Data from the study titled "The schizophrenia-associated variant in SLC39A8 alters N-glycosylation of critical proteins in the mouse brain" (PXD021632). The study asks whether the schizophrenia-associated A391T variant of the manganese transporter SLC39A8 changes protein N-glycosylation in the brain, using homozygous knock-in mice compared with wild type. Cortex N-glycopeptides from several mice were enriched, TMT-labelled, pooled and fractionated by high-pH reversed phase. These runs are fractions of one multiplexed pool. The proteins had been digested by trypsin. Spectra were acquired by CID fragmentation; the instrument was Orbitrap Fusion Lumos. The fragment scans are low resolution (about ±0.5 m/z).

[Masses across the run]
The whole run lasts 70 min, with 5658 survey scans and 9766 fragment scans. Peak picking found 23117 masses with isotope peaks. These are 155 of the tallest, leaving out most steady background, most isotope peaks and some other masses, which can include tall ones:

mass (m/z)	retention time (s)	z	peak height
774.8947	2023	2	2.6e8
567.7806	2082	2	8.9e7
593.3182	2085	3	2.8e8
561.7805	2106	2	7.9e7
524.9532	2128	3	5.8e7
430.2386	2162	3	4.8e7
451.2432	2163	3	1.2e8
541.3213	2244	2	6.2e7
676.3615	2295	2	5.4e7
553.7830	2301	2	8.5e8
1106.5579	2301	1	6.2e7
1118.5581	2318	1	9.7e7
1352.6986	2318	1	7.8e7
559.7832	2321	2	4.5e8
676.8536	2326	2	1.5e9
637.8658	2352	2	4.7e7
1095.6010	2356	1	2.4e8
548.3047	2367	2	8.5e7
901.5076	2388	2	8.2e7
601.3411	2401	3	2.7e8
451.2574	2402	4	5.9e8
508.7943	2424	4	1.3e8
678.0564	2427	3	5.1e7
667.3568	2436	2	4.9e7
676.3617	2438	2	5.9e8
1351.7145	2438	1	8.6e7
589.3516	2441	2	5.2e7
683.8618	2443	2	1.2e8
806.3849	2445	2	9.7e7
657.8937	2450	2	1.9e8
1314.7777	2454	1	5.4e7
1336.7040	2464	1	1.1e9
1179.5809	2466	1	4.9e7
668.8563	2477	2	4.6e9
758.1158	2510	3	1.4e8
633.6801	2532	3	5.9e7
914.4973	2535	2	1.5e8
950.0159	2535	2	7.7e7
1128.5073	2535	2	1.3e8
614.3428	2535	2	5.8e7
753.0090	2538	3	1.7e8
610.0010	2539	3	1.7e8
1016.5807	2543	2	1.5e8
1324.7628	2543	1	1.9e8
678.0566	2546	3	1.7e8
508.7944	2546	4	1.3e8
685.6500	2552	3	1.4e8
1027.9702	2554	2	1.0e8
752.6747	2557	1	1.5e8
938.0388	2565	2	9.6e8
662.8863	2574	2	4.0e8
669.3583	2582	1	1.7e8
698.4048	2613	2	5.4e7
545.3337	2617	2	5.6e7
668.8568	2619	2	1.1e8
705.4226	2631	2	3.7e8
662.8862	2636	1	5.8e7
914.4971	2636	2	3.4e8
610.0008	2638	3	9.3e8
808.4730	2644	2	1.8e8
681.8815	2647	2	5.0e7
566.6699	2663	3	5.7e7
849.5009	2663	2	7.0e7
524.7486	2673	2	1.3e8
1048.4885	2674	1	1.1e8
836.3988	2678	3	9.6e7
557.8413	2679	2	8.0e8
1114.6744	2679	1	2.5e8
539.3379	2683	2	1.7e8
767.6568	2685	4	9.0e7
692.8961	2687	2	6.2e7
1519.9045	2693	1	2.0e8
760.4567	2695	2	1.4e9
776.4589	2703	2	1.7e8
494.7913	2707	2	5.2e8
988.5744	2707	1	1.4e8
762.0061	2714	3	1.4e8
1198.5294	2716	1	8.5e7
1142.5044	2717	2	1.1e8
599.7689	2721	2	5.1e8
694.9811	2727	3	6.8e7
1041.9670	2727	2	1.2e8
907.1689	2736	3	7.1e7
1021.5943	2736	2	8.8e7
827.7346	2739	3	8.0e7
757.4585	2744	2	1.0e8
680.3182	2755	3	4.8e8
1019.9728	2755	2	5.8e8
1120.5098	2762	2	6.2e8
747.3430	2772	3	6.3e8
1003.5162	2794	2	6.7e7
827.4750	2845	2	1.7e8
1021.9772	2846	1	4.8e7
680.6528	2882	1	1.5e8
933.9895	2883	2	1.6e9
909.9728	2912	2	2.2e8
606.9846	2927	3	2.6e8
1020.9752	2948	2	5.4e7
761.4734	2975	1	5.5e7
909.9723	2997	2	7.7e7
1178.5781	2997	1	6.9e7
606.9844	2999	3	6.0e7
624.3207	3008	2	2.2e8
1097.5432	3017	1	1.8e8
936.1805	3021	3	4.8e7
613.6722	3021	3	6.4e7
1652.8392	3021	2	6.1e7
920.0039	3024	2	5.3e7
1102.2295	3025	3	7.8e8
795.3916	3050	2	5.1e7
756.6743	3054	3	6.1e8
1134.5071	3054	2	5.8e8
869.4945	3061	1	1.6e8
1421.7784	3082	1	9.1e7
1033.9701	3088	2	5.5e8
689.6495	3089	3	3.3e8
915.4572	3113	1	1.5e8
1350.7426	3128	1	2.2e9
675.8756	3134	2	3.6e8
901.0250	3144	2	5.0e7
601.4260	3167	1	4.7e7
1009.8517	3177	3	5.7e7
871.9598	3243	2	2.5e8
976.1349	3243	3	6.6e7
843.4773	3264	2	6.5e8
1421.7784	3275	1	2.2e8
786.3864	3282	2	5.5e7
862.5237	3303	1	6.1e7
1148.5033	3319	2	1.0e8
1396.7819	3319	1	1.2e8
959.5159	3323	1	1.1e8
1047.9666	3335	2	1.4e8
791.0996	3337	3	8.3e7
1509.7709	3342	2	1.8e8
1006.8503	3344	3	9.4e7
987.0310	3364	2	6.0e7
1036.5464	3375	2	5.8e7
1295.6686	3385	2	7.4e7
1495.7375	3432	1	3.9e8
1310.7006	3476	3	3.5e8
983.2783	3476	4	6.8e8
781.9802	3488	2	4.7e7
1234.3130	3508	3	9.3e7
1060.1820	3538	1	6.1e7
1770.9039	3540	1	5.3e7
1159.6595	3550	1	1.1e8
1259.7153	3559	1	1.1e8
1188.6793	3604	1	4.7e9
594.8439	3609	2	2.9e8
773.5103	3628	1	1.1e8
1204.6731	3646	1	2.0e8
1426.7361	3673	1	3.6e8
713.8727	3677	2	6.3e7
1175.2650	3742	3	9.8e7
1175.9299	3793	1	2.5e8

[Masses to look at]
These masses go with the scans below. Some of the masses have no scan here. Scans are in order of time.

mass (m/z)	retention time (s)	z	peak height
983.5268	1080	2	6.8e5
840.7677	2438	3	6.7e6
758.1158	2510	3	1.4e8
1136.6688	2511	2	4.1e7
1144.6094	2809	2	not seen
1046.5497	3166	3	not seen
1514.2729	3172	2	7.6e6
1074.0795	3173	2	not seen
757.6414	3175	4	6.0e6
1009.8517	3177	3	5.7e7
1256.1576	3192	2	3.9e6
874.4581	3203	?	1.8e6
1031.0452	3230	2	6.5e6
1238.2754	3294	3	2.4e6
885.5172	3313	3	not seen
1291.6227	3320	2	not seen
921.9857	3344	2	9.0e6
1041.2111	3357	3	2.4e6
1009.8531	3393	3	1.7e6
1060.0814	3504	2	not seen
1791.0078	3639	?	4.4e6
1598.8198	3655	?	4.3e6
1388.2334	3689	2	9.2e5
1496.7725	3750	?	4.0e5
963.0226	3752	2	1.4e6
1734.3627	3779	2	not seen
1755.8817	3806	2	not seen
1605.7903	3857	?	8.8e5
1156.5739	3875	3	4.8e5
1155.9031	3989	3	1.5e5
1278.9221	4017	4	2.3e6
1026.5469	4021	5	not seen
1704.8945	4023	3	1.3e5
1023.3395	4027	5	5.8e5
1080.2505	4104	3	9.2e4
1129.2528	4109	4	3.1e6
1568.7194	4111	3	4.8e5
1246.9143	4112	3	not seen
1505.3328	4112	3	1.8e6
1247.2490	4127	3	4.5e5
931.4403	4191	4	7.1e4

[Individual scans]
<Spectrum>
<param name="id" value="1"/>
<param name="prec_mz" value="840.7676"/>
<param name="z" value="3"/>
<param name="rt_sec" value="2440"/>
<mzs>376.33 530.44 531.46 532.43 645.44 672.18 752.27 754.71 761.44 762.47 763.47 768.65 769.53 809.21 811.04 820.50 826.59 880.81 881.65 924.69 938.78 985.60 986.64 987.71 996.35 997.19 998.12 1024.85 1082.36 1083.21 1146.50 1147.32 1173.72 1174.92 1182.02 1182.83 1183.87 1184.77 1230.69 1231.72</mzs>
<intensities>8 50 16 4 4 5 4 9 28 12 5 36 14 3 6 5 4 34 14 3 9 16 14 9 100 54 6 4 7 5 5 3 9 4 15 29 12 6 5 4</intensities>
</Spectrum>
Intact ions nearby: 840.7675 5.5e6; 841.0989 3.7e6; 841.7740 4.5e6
Ranked matches:
1) (+229.16)-QC(+57.02)QN(+0.98)GTVC(+57.02)K(+229.16)PGWDGPK(+229.16) (confidence 95%)
Explained peaks: y1 at 376.33; y3 at 530.44; y4 at 645.44; y7 at 985.60; y8^2 at 672.18; y9^2 at 752.27; y12^2 at 880.81; y15^2 at 1082.36; b4 at 761.44; b9^2 at 768.65; b12^2 at 938.78; b13^2 at 996.35; b14^2 at 1024.85; y3+i at 531.46; b4+i at 762.47

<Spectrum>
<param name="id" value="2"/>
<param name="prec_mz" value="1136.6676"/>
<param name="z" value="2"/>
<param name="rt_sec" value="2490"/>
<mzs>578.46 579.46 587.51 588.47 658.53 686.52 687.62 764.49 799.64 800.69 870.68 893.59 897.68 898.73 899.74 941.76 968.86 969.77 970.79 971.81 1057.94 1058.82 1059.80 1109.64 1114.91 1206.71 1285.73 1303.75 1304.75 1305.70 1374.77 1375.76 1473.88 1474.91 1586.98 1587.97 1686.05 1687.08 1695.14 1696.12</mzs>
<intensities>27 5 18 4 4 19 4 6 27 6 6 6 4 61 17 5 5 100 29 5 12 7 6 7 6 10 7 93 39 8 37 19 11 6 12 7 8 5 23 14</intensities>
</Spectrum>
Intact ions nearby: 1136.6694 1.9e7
Ranked matches:
1) (+229.16)-K(+229.16)VLVAPPSEEAN(+0.98)TTK(+229.16) (confidence 98%)
Explained peaks: y3 at 578.46; y5 at 764.49; y6 at 893.59; y8 at 1109.64; y9 at 1206.71; y10 at 1303.75; y11 at 1374.77; y12 at 1473.88; y13 at 1586.98; y14 at 1686.05; b1 at 587.51; b2 at 686.52; b3 at 799.64; b4 at 898.73; b5 at 969.77; b12 at 1695.14; y10-18 at 1285.73; a2 at 658.53; a4 at 870.68; a5 at 941.76; y3+i at 579.46; b1+i at 588.47; b2+i at 687.62; b3+i at 800.69; b4+i at 899.74; b5+i at 970.79; y10+i at 1304.75; y11+i at 1375.76; y12+i at 1474.91; y13+i at 1587.97; y14+i at 1687.08; b12+i at 1696.12

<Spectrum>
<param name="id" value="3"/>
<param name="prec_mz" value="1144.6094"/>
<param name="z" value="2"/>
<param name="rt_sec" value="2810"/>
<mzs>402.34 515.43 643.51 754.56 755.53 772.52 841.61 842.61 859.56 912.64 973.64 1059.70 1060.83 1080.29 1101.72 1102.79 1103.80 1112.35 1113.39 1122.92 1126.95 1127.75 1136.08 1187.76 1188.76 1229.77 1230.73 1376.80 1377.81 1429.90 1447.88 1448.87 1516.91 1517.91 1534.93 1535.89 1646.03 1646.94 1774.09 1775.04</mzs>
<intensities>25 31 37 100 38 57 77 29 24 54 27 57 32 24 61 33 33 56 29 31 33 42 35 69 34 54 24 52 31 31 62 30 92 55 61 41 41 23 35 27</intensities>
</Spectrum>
Ranked matches:
1) (+229.16)-TAIQESNQGAFASPIQLQR (confidence 99%)
Explained peaks: y6 at 754.56; y7 at 841.61; y8 at 912.64; y9 at 1059.70; y11 at 1187.76; y13 at 1429.90; y14 at 1516.91; y15 at 1646.03; y16 at 1774.09; b2 at 402.34; b3 at 515.43; b4 at 643.51; b5 at 772.52; b6 at 859.56; b7 at 973.64; b8 at 1101.72; b10 at 1229.77; b11 at 1376.80; b12 at 1447.88; b13 at 1534.93; prec-18^2 at 1136.08; y6+i at 755.53; y9+i at 1060.83; b8+i at 1102.79; y11+i at 1188.76; b10+i at 1230.73; b11+i at 1377.81; b12+i at 1448.87; y14+i at 1517.91; b13+i at 1535.89; y15+i at 1646.94; y16+i at 1775.04

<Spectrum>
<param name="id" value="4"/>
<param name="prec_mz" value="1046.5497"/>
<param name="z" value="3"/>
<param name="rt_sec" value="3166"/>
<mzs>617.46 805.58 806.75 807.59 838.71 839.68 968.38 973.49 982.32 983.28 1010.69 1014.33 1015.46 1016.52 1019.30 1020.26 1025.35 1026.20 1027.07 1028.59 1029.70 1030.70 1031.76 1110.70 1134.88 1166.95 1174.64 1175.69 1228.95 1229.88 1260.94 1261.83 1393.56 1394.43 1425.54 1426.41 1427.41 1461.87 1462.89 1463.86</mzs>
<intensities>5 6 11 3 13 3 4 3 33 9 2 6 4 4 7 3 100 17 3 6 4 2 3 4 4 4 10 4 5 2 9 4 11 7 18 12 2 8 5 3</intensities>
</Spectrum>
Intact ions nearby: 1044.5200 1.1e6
Ranked matches:
1) (+229.16)-ANYNLPIMVTDSGK(+229.16)PPM(+15.99)TN(+0.98)ITDLR isolated at M+1 (confidence 55%)
2) something else (confidence 45%)
Explained peaks: y5 at 617.46; y10 at 1174.64; y13^2 at 838.71; y19^2 at 1166.95; b5 at 805.58; b11 at 1461.87; b14^2 at 982.32; b19^2 at 1260.94; b22^2 at 1425.54; y10+i at 1175.69; b11+i at 1462.89

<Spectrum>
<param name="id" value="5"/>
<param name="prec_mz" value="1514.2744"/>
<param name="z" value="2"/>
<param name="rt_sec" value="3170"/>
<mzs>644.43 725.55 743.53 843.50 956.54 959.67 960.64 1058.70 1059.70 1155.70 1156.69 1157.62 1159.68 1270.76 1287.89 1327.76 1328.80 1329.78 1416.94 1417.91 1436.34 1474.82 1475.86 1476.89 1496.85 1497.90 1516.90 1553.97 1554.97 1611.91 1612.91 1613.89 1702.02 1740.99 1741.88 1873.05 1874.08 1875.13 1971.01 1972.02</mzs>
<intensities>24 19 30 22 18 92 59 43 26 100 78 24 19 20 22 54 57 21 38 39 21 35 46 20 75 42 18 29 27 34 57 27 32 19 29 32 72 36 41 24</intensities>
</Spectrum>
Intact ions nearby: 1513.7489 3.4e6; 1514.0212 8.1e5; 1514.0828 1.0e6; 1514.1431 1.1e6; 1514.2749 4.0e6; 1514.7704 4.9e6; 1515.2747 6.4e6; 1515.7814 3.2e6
Ranked matches:
1) (+229.16)-SILTVTN(+0.98)VTQEHFGN(+0.98)YTC(+57.02)VAANK(+229.16) (confidence 90%)
Explained peaks: y8 at 1155.70; y10 at 1327.76; y11 at 1474.82; y12 at 1611.91; b4 at 644.43; b5 at 743.53; b7 at 959.67; b8 at 1058.70; b9 at 1159.68; b10 at 1287.89; b11 at 1416.94; b12 at 1553.97; b15 at 1873.05; b5-18 at 725.55; y9 or b10-17 at 1270.76; y13 or b14-17 at 1740.99; b7+i at 960.64; b8+i at 1059.70; y8+i at 1156.69; b11+i at 1417.91; b12+i at 1554.97

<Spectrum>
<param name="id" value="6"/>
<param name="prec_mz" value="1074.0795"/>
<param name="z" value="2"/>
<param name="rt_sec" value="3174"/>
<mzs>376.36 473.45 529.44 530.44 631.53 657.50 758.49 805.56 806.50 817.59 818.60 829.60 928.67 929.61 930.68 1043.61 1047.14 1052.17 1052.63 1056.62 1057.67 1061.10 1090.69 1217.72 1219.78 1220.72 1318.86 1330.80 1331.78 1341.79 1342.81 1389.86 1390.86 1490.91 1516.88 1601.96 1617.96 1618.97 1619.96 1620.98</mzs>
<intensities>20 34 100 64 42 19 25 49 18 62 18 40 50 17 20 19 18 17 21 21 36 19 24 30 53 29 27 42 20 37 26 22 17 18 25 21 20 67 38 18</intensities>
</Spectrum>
Ranked matches:
1) (+229.16)-AIN(+0.98)QTAVEC(+57.02)IWTGPK(+229.16) (confidence 90%)
Explained peaks: y1 at 376.36; y2 at 473.45; y4 at 631.53; y5 at 817.59; y6 at 930.68; y7 at 1090.69; y8 at 1219.78; y9 at 1318.86; y10 at 1389.86; y11 at 1490.91; y12 at 1618.97; b3 at 529.44; b4 at 657.50; b5 at 758.49; b6 at 829.60; b7 at 928.67; b8 at 1057.67; b9 at 1217.72; b10 at 1330.80; b11 at 1516.88; b12 at 1617.96; y12-17 at 1601.96; y5+i at 818.60; b7+i at 929.61; y8+i at 1220.72; b10+i at 1331.78; y10+i at 1390.86; y12+i at 1619.96

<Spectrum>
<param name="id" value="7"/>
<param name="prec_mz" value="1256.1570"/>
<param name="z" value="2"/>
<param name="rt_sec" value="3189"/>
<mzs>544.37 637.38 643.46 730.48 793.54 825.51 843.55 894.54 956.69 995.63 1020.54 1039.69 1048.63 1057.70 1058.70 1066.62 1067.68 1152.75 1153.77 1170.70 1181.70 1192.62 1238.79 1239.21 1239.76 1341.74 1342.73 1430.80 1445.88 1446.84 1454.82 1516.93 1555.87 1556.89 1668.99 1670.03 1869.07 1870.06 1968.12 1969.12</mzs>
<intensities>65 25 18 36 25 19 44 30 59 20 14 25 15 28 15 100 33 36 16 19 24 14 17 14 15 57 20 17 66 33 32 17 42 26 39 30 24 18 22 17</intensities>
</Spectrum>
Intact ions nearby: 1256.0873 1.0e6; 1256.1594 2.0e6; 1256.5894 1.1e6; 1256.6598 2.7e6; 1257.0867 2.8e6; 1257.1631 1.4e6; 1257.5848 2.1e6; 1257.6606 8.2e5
Ranked matches:
1) (+229.16)-AQN(+0.98)VSILTLC(+57.02)DATTGVC(+57.02)TK(+229.16) (confidence 80%)
2) (+229.16)-AQ(+0.98)NVSILTLC(+57.02)DATTGVC(+57.02)TK(+229.16) (confidence 15%)
Explained peaks for the leading candidate: y3 at 637.38; y5 at 793.54; y6 at 894.54; y7 at 995.63; y8 at 1066.62; y9 at 1181.70; y10 at 1341.74; y11 at 1454.82; y12 at 1555.87; y13 at 1668.99; y15 at 1869.07; y16 at 1968.12; b3 at 544.37; b4 at 643.46; b5 at 730.48; b6 at 843.55; b7 at 956.69; b8 at 1057.70; b9 at 1170.70; b11 at 1445.88; b12 at 1516.93; y8-18 at 1048.63; b6-18 at 825.51; b8-18 at 1039.69; b9-18 at 1152.75; b8+i at 1058.70; y8+i at 1067.68; y10+i at 1342.73; b11+i at 1446.84; y12+i at 1556.89; y13+i at 1670.03; y15+i at 1870.06; y16+i at 1969.12

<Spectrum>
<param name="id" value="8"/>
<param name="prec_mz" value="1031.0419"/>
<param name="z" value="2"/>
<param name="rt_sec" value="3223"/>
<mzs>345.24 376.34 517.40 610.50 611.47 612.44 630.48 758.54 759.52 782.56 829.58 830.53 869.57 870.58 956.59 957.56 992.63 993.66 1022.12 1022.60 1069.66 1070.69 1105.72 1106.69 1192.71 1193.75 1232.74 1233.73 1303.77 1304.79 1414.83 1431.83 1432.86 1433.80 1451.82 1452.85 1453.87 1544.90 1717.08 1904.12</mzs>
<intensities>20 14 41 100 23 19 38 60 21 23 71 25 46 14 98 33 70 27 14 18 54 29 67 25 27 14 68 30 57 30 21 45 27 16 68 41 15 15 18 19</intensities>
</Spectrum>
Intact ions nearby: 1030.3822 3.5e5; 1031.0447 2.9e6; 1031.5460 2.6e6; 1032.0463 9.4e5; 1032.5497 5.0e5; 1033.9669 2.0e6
Ranked matches:
1) (+229.16)-DATIQAYLSSGN(+0.98)FSK(+229.16) (confidence 99%)
Explained peaks: y1 at 376.34; y3 at 610.50; y5 at 782.56; y6 at 869.57; y7 at 956.59; y8 at 1069.66; y9 at 1232.74; y10 at 1303.77; y11 at 1431.83; y12 at 1544.90; y14 at 1717.08; b1 at 345.24; b3 at 517.40; b4 at 630.48; b5 at 758.54; b6 at 829.58; b7 at 992.63; b8 at 1105.72; b9 at 1192.71; b12 at 1451.82; y11-17 at 1414.83; prec-18^2 at 1022.12; y3+i at 611.47; b5+i at 759.52; b6+i at 830.53; y6+i at 870.58; y7+i at 957.56; b7+i at 993.66; y8+i at 1070.69; b8+i at 1106.69; b9+i at 1193.75; y9+i at 1233.73; y10+i at 1304.79; y11+i at 1432.86; b12+i at 1452.85

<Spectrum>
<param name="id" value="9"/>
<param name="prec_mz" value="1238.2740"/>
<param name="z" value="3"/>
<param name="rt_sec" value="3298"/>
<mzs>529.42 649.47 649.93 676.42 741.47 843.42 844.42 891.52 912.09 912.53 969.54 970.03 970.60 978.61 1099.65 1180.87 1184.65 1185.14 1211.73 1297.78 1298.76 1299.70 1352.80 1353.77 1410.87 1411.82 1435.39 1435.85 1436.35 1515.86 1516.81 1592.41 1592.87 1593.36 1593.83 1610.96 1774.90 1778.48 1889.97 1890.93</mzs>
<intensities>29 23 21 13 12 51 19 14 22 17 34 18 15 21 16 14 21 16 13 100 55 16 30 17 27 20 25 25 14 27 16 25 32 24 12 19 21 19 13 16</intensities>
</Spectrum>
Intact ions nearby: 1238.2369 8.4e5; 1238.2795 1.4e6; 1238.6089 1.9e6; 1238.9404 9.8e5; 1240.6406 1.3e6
Ranked matches:
1) (+229.16)-IAN(+0.98)FSQSC(+57.02)TLYSGDDLVEALPK(+229.16)PC(+57.02)PGC(+57.02)PR isolated at M+1 (confidence 90%)
Explained peaks: y7 at 843.42; y9 at 1297.78; y9^2 at 649.47; y10 at 1410.87; y11^2 at 741.47; y12 at 1610.96; y14^2 at 912.09; y15^2 at 969.54; y19^2 at 1180.87; y26^2 at 1592.41; b3 at 529.42; b4 at 676.42; b6 at 891.52; b7 at 978.61; b10 at 1352.80; b11 at 1515.86; b14 at 1774.90; b15 at 1889.97; b22^2 at 1435.39; a9 at 1211.73; y7+i at 844.42; y9+i at 1298.76; b10+i at 1353.77; y10+i at 1411.82; b11+i at 1516.81; b15+i at 1890.93

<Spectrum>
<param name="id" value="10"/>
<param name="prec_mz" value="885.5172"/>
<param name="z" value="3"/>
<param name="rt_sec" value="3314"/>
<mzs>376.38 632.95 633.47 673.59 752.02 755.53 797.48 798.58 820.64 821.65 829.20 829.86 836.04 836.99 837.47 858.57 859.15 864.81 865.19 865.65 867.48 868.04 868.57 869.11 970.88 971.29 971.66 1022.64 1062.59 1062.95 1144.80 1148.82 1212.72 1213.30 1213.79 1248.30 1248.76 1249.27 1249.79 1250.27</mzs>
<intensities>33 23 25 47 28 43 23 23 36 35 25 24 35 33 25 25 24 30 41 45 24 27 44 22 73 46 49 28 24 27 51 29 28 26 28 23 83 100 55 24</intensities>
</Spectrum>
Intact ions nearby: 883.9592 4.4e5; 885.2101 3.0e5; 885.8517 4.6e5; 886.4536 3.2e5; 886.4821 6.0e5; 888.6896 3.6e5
Ranked matches:
1) (+229.16)-HGVQELEIELQSQLSK(+229.16)K(+229.16) isolated at M+1 (confidence 20%)
2) (+229.16)-HGVQELEIELQ(+0.98)SQLSK(+229.16)K(+229.16) (confidence 15%)
3) something else (confidence 65%)
Explained peaks for the leading candidate: y1 at 376.38; y3 at 820.64; y6 at 1148.82; b7 at 1022.64; b9^2 at 632.95

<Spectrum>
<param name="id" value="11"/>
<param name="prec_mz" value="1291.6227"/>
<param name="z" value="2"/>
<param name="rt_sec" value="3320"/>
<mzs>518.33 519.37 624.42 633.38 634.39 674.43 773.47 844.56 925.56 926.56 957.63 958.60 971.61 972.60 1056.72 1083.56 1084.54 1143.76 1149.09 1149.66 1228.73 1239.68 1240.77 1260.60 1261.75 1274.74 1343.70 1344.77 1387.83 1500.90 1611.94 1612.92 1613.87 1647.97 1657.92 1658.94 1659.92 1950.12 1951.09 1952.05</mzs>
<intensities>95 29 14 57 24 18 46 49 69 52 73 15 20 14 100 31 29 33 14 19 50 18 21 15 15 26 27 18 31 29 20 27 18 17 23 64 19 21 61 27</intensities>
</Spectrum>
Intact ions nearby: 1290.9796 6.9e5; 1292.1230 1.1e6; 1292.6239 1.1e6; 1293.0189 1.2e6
Ranked matches:
1) (+229.16)-SHGLWN(+0.98)NTVFIFSTDN(+0.98)GGQTR (confidence 85%)
2) something else (confidence 15%)
Explained peaks: y5 at 518.33; y6 at 633.38; y10 at 1083.56; y12 at 1343.70; y15 at 1657.92; b4 at 624.42; b6 at 925.56; b9 at 1239.68; b15 at 1950.12; y5+i at 519.37; y6+i at 634.39; b6+i at 926.56; y12+i at 1344.77

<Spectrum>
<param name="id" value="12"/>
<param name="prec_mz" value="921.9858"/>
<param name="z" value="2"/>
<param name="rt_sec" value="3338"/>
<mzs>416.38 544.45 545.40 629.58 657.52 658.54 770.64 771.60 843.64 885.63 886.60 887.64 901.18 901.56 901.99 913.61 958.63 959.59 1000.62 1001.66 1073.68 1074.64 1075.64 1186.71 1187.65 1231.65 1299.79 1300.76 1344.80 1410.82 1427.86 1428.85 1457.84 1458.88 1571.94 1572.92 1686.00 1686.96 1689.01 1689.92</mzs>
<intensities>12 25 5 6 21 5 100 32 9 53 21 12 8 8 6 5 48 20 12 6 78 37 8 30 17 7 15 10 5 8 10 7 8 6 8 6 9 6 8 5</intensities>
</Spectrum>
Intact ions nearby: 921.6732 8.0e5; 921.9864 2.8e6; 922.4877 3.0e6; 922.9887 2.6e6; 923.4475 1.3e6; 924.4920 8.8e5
Ranked matches:
1) (+229.16)-WQIWDN(+0.98)GTIINPR (confidence 99%)
Explained peaks: y7 at 770.64; y8 at 885.63; y9 at 1000.62; y10 at 1186.71; y11 at 1299.79; y12 at 1427.86; b1 at 416.38; b2 at 544.45; b3 at 657.52; b4 at 843.64; b5 at 958.63; b6 at 1073.68; b8 at 1231.65; b9 at 1344.80; b10 at 1457.84; b11 at 1571.94; y12-17 at 1410.82; a3 at 629.58; b2+i at 545.40; b3+i at 658.54; y7+i at 771.60; y8+i at 886.60; b5+i at 959.59; y9+i at 1001.66; b6+i at 1074.64; y10+i at 1187.65; y11+i at 1300.76; y12+i at 1428.85; b10+i at 1458.88; b11+i at 1572.92

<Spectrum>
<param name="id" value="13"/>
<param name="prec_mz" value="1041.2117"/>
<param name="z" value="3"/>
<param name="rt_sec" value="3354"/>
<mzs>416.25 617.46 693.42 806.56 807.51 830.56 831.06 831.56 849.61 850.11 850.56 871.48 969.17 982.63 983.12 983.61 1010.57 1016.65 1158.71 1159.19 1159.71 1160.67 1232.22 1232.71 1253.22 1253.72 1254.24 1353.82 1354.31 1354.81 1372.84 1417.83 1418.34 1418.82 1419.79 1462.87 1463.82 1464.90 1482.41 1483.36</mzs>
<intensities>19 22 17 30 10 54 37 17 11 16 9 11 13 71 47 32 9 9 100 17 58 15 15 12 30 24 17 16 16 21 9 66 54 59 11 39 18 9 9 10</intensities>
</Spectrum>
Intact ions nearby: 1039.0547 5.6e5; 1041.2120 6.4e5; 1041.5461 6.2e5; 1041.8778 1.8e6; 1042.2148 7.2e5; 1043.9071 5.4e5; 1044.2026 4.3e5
Ranked matches:
1) (+229.16)-AN(+0.98)YNLPIMVTDSGK(+229.16)PPMTN(+0.98)ITDLR (confidence 75%)
2) (+229.16)-ANYN(+0.98)LPIMVTDSGK(+229.16)PPMTN(+0.98)ITDLR (confidence 10%)
Explained peaks for the leading candidate: y5 at 617.46; y10 at 1158.71; y13^2 at 830.56; y22^2 at 1353.82; b2 at 416.25; b4 at 693.42; b5 at 806.56; b7 at 1016.65; b11 at 1462.87; b14^2 at 982.63; b19^2 at 1253.22; b22^2 at 1417.83; b5+i at 807.51; b11+i at 1463.82

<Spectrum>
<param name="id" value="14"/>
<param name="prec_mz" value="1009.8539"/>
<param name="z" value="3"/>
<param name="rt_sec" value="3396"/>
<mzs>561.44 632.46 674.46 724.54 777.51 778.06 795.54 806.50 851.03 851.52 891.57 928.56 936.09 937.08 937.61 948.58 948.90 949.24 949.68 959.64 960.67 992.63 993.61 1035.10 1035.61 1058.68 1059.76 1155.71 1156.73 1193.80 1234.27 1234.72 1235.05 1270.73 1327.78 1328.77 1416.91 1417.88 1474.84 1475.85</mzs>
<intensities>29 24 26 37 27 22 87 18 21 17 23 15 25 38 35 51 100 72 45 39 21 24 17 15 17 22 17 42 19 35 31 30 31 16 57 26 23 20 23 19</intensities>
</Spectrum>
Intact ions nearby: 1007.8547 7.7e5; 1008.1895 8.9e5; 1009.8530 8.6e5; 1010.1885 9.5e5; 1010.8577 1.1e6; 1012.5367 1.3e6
The same neutral mass as scan 5, in a different charge state, but 4 min later. Shared peaks include scan 5's b7, b8, b11, y8, y10 and y11.
Ranked matches:
1) (+229.16)-SILTVTN(+0.98)VTQEHFGN(+0.98)YTC(+57.02)VAANK(+229.16) (confidence 95%)
Explained peaks: y3 at 561.44; y4 at 632.46; y6 at 891.57; y7 at 992.63; y8 at 1155.71; y9 at 1270.73; y10 at 1327.78; y11 at 1474.84; y12^2 at 806.50; y16^2 at 1035.10; y19^3 at 795.54; b7 at 959.64; b8 at 1058.68; b11 at 1416.91; b12^2 at 777.51; b13^2 at 851.03; b15^2 at 937.08; b20^2 at 1234.27; b7+i at 960.67; y7+i at 993.61; b8+i at 1059.76; y8+i at 1156.73; y10+i at 1328.77; b11+i at 1417.88; y11+i at 1475.85

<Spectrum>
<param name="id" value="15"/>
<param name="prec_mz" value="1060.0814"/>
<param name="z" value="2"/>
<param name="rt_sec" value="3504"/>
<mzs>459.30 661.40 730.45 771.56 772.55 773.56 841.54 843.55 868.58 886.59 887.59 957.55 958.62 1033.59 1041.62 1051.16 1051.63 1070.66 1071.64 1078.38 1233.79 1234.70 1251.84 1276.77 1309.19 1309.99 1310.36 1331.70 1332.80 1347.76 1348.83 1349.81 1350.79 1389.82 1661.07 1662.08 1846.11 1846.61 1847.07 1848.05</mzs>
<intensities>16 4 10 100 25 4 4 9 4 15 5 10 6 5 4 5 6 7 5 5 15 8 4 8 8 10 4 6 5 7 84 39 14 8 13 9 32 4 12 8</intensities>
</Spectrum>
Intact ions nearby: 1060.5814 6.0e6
Ranked matches:
1) (+229.16)-NDGTILNLYN(+0.98)GLVLDVR (confidence 98%)
Explained peaks: y7 at 771.56; y8 at 886.59; y11 at 1276.77; y12 at 1389.82; y15 at 1661.07; b2 at 459.30; b5 at 730.45; b6 at 843.55; b7 at 957.55; b8 at 1070.66; b9 at 1233.79; b10 at 1348.83; b15 at 1846.11; y8-18 at 868.58; b10-17 at 1331.70; prec-18^2 at 1051.16; y7+i at 772.55; y8+i at 887.59; b7+i at 958.62; b8+i at 1071.64; b9+i at 1234.70; b10-17+i at 1332.80; b10+i at 1349.81; y15+i at 1662.08

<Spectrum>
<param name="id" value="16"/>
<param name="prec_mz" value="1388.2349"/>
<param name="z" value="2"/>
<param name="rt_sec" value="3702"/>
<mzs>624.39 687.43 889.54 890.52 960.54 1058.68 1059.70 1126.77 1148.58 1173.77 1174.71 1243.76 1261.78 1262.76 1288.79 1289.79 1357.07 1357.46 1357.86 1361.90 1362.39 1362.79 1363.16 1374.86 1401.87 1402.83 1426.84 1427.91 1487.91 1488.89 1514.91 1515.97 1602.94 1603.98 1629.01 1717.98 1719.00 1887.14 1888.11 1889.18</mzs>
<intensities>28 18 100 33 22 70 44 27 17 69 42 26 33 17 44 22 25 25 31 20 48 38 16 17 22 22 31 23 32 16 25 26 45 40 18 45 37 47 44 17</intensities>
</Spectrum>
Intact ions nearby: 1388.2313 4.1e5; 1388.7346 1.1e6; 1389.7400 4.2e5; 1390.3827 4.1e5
Ranked matches:
1) (+229.16)-LNTESN(+0.98)ASTLLLDN(+0.98)STFVTFK(+229.16) (confidence 95%)
Explained peaks: y3 at 624.39; y7 at 1058.68; y8 at 1173.77; y9 at 1288.79; y10 at 1401.87; y11 at 1514.91; y15 at 1887.14; b4 at 687.43; b6 at 889.54; b7 at 960.54; b9 at 1148.58; b10 at 1261.78; b11 at 1374.86; b12 at 1487.91; b13 at 1602.94; b14 at 1717.98; b10-18 at 1243.76; b6+i at 890.52; y7+i at 1059.70; y8+i at 1174.71; b10+i at 1262.76; y9+i at 1289.79; y10+i at 1402.83; b12+i at 1488.89; y11+i at 1515.97; b13+i at 1603.98; b14+i at 1719.00; y15+i at 1888.11

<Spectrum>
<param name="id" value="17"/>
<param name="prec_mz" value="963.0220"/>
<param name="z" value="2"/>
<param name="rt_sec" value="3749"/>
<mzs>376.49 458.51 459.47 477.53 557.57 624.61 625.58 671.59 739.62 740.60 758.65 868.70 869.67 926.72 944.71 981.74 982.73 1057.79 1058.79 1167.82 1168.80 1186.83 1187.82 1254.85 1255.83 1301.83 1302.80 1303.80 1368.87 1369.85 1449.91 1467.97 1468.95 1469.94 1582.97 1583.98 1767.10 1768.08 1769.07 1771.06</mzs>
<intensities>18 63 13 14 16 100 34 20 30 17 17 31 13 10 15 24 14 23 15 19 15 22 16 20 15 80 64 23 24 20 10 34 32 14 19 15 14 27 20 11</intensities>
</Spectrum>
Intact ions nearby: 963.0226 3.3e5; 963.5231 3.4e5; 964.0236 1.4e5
Ranked matches:
1) (+229.16)-IDVNSWIEN(+0.98)FTK(+229.16) (confidence 99%)
Explained peaks: y1 at 376.49; y2 at 477.53; y3 at 624.61; y4 at 739.62; y5 at 868.70; y6 at 981.74; y7 at 1167.82; y8 at 1254.85; y9 at 1368.87; y10 at 1467.97; y11 at 1582.97; b2 at 458.51; b3 at 557.57; b4 at 671.59; b5 at 758.65; b6 at 944.71; b7 at 1057.79; b8 at 1186.83; b9 at 1301.83; y10-18 at 1449.91; b6-18 at 926.72; y3+i at 625.58; y5+i at 869.67; y6+i at 982.73; b7+i at 1058.79; b8+i at 1187.82; y8+i at 1255.83; b9+i at 1302.80; y9+i at 1369.85; y10+i at 1468.95; y11+i at 1583.98

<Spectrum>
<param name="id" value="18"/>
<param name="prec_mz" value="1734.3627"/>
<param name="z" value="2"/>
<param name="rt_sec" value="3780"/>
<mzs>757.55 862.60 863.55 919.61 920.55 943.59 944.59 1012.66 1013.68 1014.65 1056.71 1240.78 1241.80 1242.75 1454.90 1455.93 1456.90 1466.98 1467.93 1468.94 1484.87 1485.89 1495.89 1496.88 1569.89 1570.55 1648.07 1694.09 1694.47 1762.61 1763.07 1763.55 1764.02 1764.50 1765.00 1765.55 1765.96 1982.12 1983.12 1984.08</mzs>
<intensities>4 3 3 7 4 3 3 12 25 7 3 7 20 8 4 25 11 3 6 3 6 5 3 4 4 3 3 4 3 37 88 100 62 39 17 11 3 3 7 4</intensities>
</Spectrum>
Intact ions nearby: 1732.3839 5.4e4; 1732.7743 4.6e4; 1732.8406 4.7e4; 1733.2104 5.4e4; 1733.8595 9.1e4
Ranked matches:
1) (+229.16)-WLVEWLGHTNATVEDIYC(+57.02)EGPPEYK(+229.16) isolated at M+3 (confidence 65%)
2) (+229.16)-WLVEWLGHTN(+0.98)ATVEDIYC(+57.02)EGPPEYK(+229.16) isolated at M+2 (confidence 25%)
Explained peaks for the leading candidate: y5 at 862.60; y6 at 919.61; y10 at 1484.87; b4 at 757.55; b5 at 943.59; b6 at 1056.71; y10-18 at 1466.98; y10-17 at 1467.93; y15-18 at 1982.12; y15-17 at 1983.12; y6+i at 920.55; y10+i at 1485.89; y15-17+i at 1984.08

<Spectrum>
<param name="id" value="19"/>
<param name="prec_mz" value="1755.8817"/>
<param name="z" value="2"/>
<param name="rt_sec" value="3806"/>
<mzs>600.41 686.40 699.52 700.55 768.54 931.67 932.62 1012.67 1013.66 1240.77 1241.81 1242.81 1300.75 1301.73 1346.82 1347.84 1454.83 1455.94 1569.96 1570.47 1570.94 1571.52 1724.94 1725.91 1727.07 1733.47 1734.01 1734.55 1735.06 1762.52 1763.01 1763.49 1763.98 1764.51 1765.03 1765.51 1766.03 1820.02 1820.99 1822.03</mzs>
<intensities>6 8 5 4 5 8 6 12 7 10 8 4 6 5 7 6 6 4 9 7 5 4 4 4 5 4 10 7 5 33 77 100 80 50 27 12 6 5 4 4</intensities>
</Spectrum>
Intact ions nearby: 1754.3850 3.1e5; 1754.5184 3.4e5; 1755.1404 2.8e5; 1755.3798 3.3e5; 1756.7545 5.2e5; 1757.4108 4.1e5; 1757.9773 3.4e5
Ranked matches:
1) (+229.16)-LSAVVSYPNGDSATVSYDVDLDNVLPEWVR isolated at M+1 (confidence 75%)
2) (+229.16)-LSAVVSYPN(+0.98)GDSATVSYDVDLDNVLPEWVR (confidence 10%)
3) something else (confidence 15%)
Explained peaks for the leading candidate: y5 at 686.40; y8 at 1012.67; y10 at 1240.77; y12 at 1454.83; y13 at 1569.96; y15 at 1820.02; b4 at 600.41; b5 at 699.52; b6-18 at 768.54; b7-18 at 931.67; y8+i at 1013.66; y10+i at 1241.81; y15+i at 1820.99

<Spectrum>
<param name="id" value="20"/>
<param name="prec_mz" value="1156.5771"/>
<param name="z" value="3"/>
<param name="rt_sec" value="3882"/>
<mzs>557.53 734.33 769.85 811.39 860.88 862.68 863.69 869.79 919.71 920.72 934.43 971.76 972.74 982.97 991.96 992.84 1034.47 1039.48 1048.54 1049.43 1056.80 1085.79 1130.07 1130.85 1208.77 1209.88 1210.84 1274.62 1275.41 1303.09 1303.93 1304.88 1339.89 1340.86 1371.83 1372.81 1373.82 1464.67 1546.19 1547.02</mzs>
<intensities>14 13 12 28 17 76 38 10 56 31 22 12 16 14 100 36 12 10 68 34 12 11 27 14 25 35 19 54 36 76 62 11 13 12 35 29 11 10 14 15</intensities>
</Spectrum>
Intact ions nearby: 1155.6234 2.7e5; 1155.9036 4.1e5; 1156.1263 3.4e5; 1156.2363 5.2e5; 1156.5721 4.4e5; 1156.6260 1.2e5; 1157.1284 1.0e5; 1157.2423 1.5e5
Ranked matches:
1) (+229.16)-WLVEWLGHTN(+0.98)ATVEDIYC(+57.02)EGPPEYK(+229.16) isolated at M+2 (confidence 85%)
2) something else (confidence 15%)
Explained peaks: y5 at 862.68; y6 at 919.71; y8 at 1208.77; y9 at 1371.83; b6 at 1056.80; b7^2 at 557.53; b10^2 at 734.33; b11^2 at 769.85; b13^2 at 869.79; b14^2 at 934.43; b15^2 at 991.96; b17^2 at 1130.07; b18^2 at 1209.88; b20^2 at 1303.09; b23^2 at 1464.67; b24^2 at 1546.19; a7 at 1085.79; y5+i at 863.69; y6+i at 920.72; y9+i at 1372.81

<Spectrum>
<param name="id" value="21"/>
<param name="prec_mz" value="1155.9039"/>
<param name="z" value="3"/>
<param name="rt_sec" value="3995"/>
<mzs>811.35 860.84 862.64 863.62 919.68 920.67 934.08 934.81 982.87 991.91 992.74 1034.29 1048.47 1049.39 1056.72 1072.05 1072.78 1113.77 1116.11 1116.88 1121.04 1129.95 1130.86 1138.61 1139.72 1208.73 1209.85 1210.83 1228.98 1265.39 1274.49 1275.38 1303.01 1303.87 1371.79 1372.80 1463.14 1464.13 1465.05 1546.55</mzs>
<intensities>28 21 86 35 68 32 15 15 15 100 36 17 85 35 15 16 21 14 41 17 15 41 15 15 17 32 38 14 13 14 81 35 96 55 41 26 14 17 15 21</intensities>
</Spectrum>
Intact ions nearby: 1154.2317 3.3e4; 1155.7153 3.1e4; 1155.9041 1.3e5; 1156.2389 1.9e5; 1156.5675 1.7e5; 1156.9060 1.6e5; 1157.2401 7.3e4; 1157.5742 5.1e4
Ranked matches:
1) (+229.16)-WLVEWLGHTN(+0.98)ATVEDIYC(+57.02)EGPPEYK(+229.16) (confidence 80%)
2) something else (confidence 20%)
Explained peaks: y5 at 862.64; y6 at 919.68; y8 at 1208.73; y9 at 1371.79; b6 at 1056.72; b7 at 1113.77; b14^2 at 934.08; b15^2 at 991.91; b16^2 at 1048.47; b17^2 at 1129.95; b18^2 at 1209.85; b19^2 at 1274.49; b20^2 at 1303.01; b23^2 at 1464.13; b19-18^2 at 1265.39; y5+i at 863.62; y6+i at 920.67; y9+i at 1372.80

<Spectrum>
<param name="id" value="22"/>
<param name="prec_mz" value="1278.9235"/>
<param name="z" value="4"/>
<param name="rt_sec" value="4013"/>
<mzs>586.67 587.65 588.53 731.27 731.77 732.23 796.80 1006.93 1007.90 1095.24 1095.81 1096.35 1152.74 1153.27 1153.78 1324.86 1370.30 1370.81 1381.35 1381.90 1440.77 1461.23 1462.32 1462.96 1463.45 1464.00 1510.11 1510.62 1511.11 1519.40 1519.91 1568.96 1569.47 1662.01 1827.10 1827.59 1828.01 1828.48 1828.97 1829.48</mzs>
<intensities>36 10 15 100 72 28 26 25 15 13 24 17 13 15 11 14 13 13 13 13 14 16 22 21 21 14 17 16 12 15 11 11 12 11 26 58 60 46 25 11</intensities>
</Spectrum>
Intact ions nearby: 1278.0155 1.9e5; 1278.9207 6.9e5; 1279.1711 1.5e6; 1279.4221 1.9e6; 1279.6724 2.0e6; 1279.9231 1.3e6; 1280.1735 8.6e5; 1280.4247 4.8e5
Ranked matches:
1) (+229.16)-NEDRPIAPC(+57.02)GAIAN(+0.98)SMFN(+0.98)DTLELYLVANESDPK(+229.16)PIPIPLK(+229.16) (confidence 55%)
2) (+229.16)-N(+0.98)EDRPIAPC(+57.02)GAIANSMFN(+0.98)DTLELYLVANESDPK(+229.16)PIPIPLK(+229.16) (confidence 20%)
3) (+229.16)-N(+0.98)EDRPIAPC(+57.02)GAIAN(+0.98)SMFNDTLELYLVANESDPK(+229.16)PIPIPLK(+229.16) (confidence 5%)
4) something else (confidence 20%)
Explained peaks for the leading candidate: y3 at 586.67; y5 at 796.80; y7 at 1006.93; y9 at 1461.23; y9^2 at 731.27; b3 at 588.53; b18^2 at 1095.81; b19^2 at 1153.27; b22^2 at 1324.86; b23^2 at 1381.35; b25^2 at 1519.40; b26^2 at 1568.96; b31^2 at 1827.10; y3+i at 587.65; y7+i at 1007.90

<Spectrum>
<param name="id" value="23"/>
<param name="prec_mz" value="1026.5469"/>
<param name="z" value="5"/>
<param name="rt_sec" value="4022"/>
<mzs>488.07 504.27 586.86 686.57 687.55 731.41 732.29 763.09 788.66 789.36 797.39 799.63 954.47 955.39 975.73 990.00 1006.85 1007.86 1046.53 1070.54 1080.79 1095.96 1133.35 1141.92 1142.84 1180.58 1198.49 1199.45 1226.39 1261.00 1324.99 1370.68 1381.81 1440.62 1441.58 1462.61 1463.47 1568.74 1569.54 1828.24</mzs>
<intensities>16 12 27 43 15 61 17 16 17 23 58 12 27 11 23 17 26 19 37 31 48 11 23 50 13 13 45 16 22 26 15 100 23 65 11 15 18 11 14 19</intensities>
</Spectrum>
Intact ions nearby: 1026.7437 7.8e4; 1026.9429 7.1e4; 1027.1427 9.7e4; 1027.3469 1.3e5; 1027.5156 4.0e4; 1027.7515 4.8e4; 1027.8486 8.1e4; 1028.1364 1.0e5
Ranked matches: unidentified

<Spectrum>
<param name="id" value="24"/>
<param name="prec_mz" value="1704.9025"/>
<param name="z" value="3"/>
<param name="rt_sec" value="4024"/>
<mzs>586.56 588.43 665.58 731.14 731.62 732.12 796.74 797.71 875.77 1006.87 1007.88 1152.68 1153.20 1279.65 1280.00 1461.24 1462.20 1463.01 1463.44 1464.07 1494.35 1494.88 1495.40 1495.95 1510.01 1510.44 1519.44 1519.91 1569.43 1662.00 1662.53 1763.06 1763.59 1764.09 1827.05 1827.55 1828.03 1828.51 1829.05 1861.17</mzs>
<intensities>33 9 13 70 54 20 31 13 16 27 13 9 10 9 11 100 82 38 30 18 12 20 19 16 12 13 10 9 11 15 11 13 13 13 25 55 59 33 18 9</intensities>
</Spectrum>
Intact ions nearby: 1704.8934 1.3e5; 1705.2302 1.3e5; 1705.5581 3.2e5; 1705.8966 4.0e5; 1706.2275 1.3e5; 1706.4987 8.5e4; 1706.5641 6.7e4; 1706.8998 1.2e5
Ranked matches:
1) (+229.16)-NEDRPIAPC(+57.02)GAIAN(+0.98)SMFNDTLELYLVANESDPK(+229.16)PIPIPLK(+229.16) isolated at M+1 (confidence 15%)
2) (+229.16)-NEDRPIAPC(+57.02)GAIAN(+0.98)SMFN(+0.98)DTLELYLVANESDPK(+229.16)PIPIPLK(+229.16) (confidence 15%)
3) (+229.16)-NEDRPIAPC(+57.02)GAIANSMFN(+0.98)DTLELYLVAN(+0.98)ESDPK(+229.16)PIPIPLK(+229.16) (confidence 10%)
4) (+229.16)-NEDRPIAPC(+57.02)GAIAN(+0.98)SMFNDTLELYLVAN(+0.98)ESDPK(+229.16)PIPIPLK(+229.16) (confidence 5%)
5) something else (confidence 55%)
Explained peaks for the leading candidate: y3 at 586.56; y5 at 796.74; y7 at 1006.87; y9 at 1461.24; y9^2 at 731.14; b3 at 588.43; b19^2 at 1152.68; y5+i at 797.71; y7+i at 1007.88; y9+i at 1462.20

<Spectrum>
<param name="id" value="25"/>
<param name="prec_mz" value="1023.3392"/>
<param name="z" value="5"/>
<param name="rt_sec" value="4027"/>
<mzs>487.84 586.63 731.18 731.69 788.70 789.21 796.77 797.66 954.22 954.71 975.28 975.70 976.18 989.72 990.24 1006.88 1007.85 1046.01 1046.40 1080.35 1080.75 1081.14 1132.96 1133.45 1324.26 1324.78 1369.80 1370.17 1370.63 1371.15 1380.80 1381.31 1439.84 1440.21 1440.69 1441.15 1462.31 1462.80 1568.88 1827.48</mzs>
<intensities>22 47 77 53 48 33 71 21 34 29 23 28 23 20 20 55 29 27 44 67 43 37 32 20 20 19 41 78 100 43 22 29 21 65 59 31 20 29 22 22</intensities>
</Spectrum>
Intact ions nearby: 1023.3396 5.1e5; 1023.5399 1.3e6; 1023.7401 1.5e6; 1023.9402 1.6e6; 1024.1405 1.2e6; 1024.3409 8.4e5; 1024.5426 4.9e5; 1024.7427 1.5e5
Ranked matches:
1) (+229.16)-NEDRPIAPC(+57.02)GAIANSMFN(+0.98)DTLELYLVAN(+0.98)ESDPK(+229.16)PIPIPLK(+229.16) (confidence 25%)
2) (+229.16)-NEDRPIAPC(+57.02)GAIAN(+0.98)SMFNDTLELYLVAN(+0.98)ESDPK(+229.16)PIPIPLK(+229.16) (confidence 15%)
3) (+229.16)-NEDRPIAPC(+57.02)GAIAN(+0.98)SMFN(+0.98)DTLELYLVANESDPK(+229.16)PIPIPLK(+229.16) (confidence 15%)
4) (+229.16)-N(+0.98)EDRPIAPC(+57.02)GAIANSMFNDTLELYLVAN(+0.98)ESDPK(+229.16)PIPIPLK(+229.16) (confidence 10%)
5) something else (confidence 35%)
Explained peaks for the leading candidate: y3 at 586.63; y5 at 796.77; y7 at 1006.88; y9^2 at 731.18; y10^2 at 788.70; y13^2 at 954.22; y22^3 at 975.70; b6 at 954.71; b22^2 at 1324.26; b23^2 at 1380.80; b24^2 at 1462.31; b33^3 at 1370.17; b35^3 at 1440.21; y14^2 or y7-17 at 989.72; y5+i at 797.66; y7+i at 1007.85

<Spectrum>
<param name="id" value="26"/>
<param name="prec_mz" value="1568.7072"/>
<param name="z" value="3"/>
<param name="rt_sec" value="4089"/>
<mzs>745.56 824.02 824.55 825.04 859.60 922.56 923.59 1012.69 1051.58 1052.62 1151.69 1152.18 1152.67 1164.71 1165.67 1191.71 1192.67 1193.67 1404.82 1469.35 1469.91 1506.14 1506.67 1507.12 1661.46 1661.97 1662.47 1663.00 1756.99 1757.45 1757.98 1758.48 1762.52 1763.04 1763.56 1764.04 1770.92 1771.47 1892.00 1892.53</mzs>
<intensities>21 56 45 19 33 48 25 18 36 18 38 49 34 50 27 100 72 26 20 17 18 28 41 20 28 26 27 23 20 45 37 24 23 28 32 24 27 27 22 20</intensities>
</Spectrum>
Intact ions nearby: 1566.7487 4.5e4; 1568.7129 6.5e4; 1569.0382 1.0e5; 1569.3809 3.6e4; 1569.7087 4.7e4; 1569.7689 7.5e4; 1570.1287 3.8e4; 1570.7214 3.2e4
Ranked matches:
1) (+229.16)-FDEWDELPAGFSNVATFMDTVVGPSDSRPDGC(+57.02)N(+0.98)N(+0.98)SSWLPR (confidence 25%)
2) (+229.16)-FDEWDELPAGFSN(+0.98)VATFMDTVVGPSDSRPDGC(+57.02)N(+0.98)NSSWLPR (confidence 20%)
3) (+229.16)-FDEWDELPAGFSN(+0.98)VATFMDTVVGPSDSRPDGC(+57.02)NN(+0.98)SSWLPR (confidence 10%)
4) something else (confidence 45%)
Explained peaks for the leading candidate: y6 at 745.56; y10 at 1192.67; y12 at 1404.82; y14^2 at 824.55; y21^2 at 1152.18; y33^2 at 1770.92; y35^2 at 1892.00; b5 at 922.56; b6 at 1051.58; b7 at 1164.71; b30^2 at 1756.99; b5+i at 923.59; b6+i at 1052.62; b7+i at 1165.67; y10+i at 1193.67

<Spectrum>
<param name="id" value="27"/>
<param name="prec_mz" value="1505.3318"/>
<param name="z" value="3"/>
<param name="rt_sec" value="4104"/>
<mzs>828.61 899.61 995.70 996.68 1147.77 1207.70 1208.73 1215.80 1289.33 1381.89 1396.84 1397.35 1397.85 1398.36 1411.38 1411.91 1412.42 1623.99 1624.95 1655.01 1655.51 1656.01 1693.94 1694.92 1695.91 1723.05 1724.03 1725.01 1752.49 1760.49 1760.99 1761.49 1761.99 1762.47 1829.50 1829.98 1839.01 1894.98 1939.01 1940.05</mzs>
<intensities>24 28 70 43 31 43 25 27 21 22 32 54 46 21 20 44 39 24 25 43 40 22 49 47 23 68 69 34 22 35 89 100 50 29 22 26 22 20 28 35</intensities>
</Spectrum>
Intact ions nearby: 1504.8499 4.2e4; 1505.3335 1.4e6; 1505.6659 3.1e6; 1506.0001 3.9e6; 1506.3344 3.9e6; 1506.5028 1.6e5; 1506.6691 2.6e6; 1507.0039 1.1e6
Ranked matches:
1) AGNSAYFFHPDNQEDAEAITHLFTDVQNSFTFAFGGNYDR (confidence 90%)
Explained peaks: y7 at 828.61; y8 at 899.61; y10 at 1147.77; y12 at 1381.89; y14 at 1623.99; y15 at 1723.05; y17 at 1939.01; y25^2 at 1411.38; y31^2 at 1760.49; b9 at 995.70; b11 at 1207.70; b15 at 1693.94; b25^2 at 1396.84; b9+i at 996.68; b11+i at 1208.73; y14+i at 1624.95; b15+i at 1694.92; y15+i at 1724.03; y17+i at 1940.05

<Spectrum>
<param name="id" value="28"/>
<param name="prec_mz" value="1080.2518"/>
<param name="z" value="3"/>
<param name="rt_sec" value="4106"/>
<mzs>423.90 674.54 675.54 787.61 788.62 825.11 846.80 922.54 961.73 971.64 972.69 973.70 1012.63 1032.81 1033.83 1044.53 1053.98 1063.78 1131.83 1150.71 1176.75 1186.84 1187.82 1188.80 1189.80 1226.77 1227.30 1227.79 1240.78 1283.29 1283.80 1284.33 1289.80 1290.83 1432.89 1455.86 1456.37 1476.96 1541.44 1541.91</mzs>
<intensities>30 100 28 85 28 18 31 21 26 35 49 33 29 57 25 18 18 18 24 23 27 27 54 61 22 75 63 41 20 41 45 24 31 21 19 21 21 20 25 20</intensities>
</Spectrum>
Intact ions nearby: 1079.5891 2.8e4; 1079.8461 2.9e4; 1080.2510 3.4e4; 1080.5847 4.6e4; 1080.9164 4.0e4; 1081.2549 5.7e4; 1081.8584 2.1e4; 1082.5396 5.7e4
Ranked matches:
1) (+229.16)-VVMDIPYELWN(+0.98)ETSAEVADLK(+229.16)K(+229.16) (confidence 80%)
2) something else (confidence 20%)
Explained peaks: y3 at 846.80; y3^2 at 423.90; y4 at 961.73; y5 at 1032.81; y6 at 1131.83; y11^2 at 825.11; y17^2 at 1226.77; y18^2 at 1283.29; y21^2 at 1455.86; b4 at 674.54; b5 at 787.61; b8 at 1176.75; b9 at 1289.80; b4+i at 675.54; b5+i at 788.62; y5+i at 1033.83; b9+i at 1290.83

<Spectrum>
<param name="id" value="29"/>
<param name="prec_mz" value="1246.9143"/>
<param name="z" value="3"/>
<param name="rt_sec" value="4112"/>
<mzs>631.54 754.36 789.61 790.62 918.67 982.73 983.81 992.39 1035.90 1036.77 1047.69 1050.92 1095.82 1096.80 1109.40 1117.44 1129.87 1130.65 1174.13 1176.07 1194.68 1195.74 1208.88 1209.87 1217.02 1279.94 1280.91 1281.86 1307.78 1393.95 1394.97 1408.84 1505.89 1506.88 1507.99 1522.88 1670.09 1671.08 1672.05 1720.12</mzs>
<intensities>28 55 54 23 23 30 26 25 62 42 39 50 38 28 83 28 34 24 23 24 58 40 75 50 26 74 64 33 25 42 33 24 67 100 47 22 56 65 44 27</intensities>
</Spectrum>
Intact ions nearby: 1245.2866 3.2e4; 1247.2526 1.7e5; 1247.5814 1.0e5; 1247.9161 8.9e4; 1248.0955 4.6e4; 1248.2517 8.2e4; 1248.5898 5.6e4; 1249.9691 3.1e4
Ranked matches:
1) (+229.16)-EFIFSELLANLYSC(+57.02)GDQNTLM(+15.99)EESAEQAQR (confidence 99%)
Explained peaks: y5 at 631.54; y7 at 789.61; y8 at 918.67; y9 at 1047.69; y10 at 1194.68; y11 at 1307.78; y12 at 1408.84; y13 at 1522.88; y17^2 at 992.39; y18^2 at 1035.90; y19^2 at 1117.44; b6 at 982.73; b7 at 1095.82; b8 at 1208.88; b9 at 1279.94; b10 at 1393.95; b11 at 1506.88; b12 at 1670.09; b17^2 at 1109.40; b19^2 at 1217.02; y13-17 at 1505.89; y7+i at 790.62; b7+i at 1096.80; y10+i at 1195.74; b8+i at 1209.87; b9+i at 1280.91; b10+i at 1394.97; b11+i at 1507.99; b12+i at 1671.08

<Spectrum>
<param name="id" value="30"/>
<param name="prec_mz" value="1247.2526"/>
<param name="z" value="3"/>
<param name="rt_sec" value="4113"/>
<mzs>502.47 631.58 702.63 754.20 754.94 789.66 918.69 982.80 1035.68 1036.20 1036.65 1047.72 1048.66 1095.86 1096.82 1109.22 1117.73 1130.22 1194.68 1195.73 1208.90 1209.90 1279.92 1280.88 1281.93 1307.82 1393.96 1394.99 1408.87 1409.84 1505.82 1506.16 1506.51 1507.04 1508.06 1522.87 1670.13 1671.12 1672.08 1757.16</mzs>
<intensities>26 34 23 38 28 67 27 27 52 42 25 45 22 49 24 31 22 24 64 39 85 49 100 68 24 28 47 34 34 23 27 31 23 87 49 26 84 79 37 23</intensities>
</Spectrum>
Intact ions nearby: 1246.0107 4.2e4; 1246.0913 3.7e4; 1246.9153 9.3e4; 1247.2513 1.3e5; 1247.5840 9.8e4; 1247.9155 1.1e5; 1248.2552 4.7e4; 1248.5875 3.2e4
Ranked matches:
1) (+229.16)-EFIFSELLANLYSC(+57.02)GDQNTLM(+15.99)EESAEQAQR isolated at M+1 (confidence 85%)
2) something else (confidence 15%)
Explained peaks: y4 at 502.47; y5 at 631.58; y6 at 702.63; y7 at 789.66; y8 at 918.69; y9 at 1047.72; y10 at 1194.68; y11 at 1307.82; y12 at 1408.87; y13 at 1522.87; y18^2 at 1035.68; b6 at 982.80; b7 at 1095.86; b8 at 1208.90; b9 at 1279.92; b10 at 1393.96; b11 at 1507.04; b12 at 1670.13; b13 at 1757.16; b17^2 at 1109.22; y13-17 at 1505.82; y9+i at 1048.66; b7+i at 1096.82; y10+i at 1195.73; b8+i at 1209.90; b9+i at 1280.88; b10+i at 1394.99; y12+i at 1409.84; b11+i at 1508.06; b12+i at 1671.12

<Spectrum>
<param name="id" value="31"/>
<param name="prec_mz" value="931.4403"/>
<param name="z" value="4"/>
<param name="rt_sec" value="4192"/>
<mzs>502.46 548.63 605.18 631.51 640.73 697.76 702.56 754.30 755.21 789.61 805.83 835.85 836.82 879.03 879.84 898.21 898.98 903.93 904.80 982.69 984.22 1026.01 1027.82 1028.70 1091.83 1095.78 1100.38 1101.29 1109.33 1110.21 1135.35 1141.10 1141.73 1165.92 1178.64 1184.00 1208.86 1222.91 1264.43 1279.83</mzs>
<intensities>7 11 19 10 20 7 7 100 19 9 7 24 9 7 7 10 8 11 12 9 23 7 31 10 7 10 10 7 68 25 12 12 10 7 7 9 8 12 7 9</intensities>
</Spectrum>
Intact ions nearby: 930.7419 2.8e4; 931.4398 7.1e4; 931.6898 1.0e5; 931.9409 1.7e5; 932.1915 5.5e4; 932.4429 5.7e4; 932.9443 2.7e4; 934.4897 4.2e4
Relative to scan 29, the neutral mass is about 15.99 Da lighter. Recurring here: that scan's b6, b7, b8, b9, y5 and y7. Shifted by that mass, divided by the ion's charge: scan 29's y10 to 1178.64, y17^2 to 984.22, y18^2 to 1027.82.
Ranked matches:
1) (+229.16)-EFIFSELLANLYSC(+57.02)GDQNTLMEESAEQAQR (confidence 99%)
Explained peaks: y4 at 502.46; y5 at 631.51; y6 at 702.56; y7 at 789.61; y10 at 1178.64; y16^2 at 903.93; y17^2 at 984.22; y18^2 at 1027.82; y20^2 at 1165.92; y21^2 at 1222.91; b6 at 982.69; b7 at 1095.78; b7^2 at 548.63; b8 at 1208.86; b8^2 at 605.18; b9 at 1279.83; b9^2 at 640.73; b20-18^2 at 1264.43; y13^2 or b11^2 at 754.30; b12^2 or b5-18 at 835.85; b17-18^2 or y19-18^2 at 1100.38; y19^2 or b17^2 at 1109.33

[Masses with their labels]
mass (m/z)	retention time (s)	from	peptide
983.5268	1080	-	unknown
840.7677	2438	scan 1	(+229.16)-QC(+57.02)QN(+0.98)GTVC(+57.02)K(+229.16)PGWDGPK(+229.16)
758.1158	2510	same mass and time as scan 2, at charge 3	(+229.16)-K(+229.16)VLVAPPSEEAN(+0.98)TTK(+229.16)
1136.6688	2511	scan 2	(+229.16)-K(+229.16)VLVAPPSEEAN(+0.98)TTK(+229.16)
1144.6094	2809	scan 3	(+229.16)-TAIQESNQGAFASPIQLQR
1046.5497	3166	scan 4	(+229.16)-ANYNLPIMVTDSGK(+229.16)PPM(+15.99)TN(+0.98)ITDLR isolated at M+1 (uncertain)
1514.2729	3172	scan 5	(+229.16)-SILTVTN(+0.98)VTQEHFGN(+0.98)YTC(+57.02)VAANK(+229.16)
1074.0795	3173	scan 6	(+229.16)-AIN(+0.98)QTAVEC(+57.02)IWTGPK(+229.16)
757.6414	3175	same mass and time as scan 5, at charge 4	(+229.16)-SILTVTN(+0.98)VTQEHFGN(+0.98)YTC(+57.02)VAANK(+229.16)
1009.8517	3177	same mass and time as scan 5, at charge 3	(+229.16)-SILTVTN(+0.98)VTQEHFGN(+0.98)YTC(+57.02)VAANK(+229.16)
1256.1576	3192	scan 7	(+229.16)-AQN(+0.98)VSILTLC(+57.02)DATTGVC(+57.02)TK(+229.16) (site uncertain)
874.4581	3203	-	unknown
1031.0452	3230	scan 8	(+229.16)-DATIQAYLSSGN(+0.98)FSK(+229.16)
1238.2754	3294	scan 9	(+229.16)-IAN(+0.98)FSQSC(+57.02)TLYSGDDLVEALPK(+229.16)PC(+57.02)PGC(+57.02)PR isolated at M+1
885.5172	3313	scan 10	(+229.16)-HGVQELEIELQSQLSK(+229.16)K(+229.16) isolated at M+1 (only a guess)
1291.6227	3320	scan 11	(+229.16)-SHGLWN(+0.98)NTVFIFSTDN(+0.98)GGQTR
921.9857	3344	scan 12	(+229.16)-WQIWDN(+0.98)GTIINPR
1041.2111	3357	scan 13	(+229.16)-AN(+0.98)YNLPIMVTDSGK(+229.16)PPMTN(+0.98)ITDLR (site uncertain)
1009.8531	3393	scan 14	(+229.16)-SILTVTN(+0.98)VTQEHFGN(+0.98)YTC(+57.02)VAANK(+229.16)
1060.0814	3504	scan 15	(+229.16)-NDGTILNLYN(+0.98)GLVLDVR
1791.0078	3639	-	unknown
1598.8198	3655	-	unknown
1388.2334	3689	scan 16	(+229.16)-LNTESN(+0.98)ASTLLLDN(+0.98)STFVTFK(+229.16)
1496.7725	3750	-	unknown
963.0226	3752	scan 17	(+229.16)-IDVNSWIEN(+0.98)FTK(+229.16)
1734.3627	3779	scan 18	(+229.16)-WLVEWLGHTNATVEDIYC(+57.02)EGPPEYK(+229.16) isolated at M+3 (uncertain)
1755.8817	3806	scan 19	(+229.16)-LSAVVSYPNGDSATVSYDVDLDNVLPEWVR isolated at M+1 (modification uncertain)
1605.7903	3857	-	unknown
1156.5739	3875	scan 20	(+229.16)-WLVEWLGHTN(+0.98)ATVEDIYC(+57.02)EGPPEYK(+229.16) isolated at M+2
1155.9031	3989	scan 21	(+229.16)-WLVEWLGHTN(+0.98)ATVEDIYC(+57.02)EGPPEYK(+229.16) (uncertain)
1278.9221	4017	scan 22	(+229.16)-NEDRPIAPC(+57.02)GAIAN(+0.98)SMFN(+0.98)DTLELYLVANESDPK(+229.16)PIPIPLK(+229.16) (uncertain)
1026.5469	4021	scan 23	unknown
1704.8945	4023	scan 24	(+229.16)-NEDRPIAPC(+57.02)GAIAN(+0.98)SMFNDTLELYLVANESDPK(+229.16)PIPIPLK(+229.16) isolated at M+1 (only a guess)
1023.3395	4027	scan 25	(+229.16)-NEDRPIAPC(+57.02)GAIANSMFN(+0.98)DTLELYLVAN(+0.98)ESDPK(+229.16)PIPIPLK(+229.16) (only a guess)
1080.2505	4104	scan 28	(+229.16)-VVMDIPYELWN(+0.98)ETSAEVADLK(+229.16)K(+229.16) (uncertain)
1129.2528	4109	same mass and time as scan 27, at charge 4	AGNSAYFFHPDNQEDAEAITHLFTDVQNSFTFAFGGNYDR
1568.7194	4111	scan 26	(+229.16)-FDEWDELPAGFSNVATFMDTVVGPSDSRPDGC(+57.02)N(+0.98)N(+0.98)SSWLPR (only a guess)
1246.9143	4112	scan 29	(+229.16)-EFIFSELLANLYSC(+57.02)GDQNTLM(+15.99)EESAEQAQR
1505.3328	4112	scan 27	AGNSAYFFHPDNQEDAEAITHLFTDVQNSFTFAFGGNYDR
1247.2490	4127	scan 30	(+229.16)-EFIFSELLANLYSC(+57.02)GDQNTLM(+15.99)EESAEQAQR isolated at M+1
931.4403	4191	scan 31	(+229.16)-EFIFSELLANLYSC(+57.02)GDQNTLMEESAEQAQR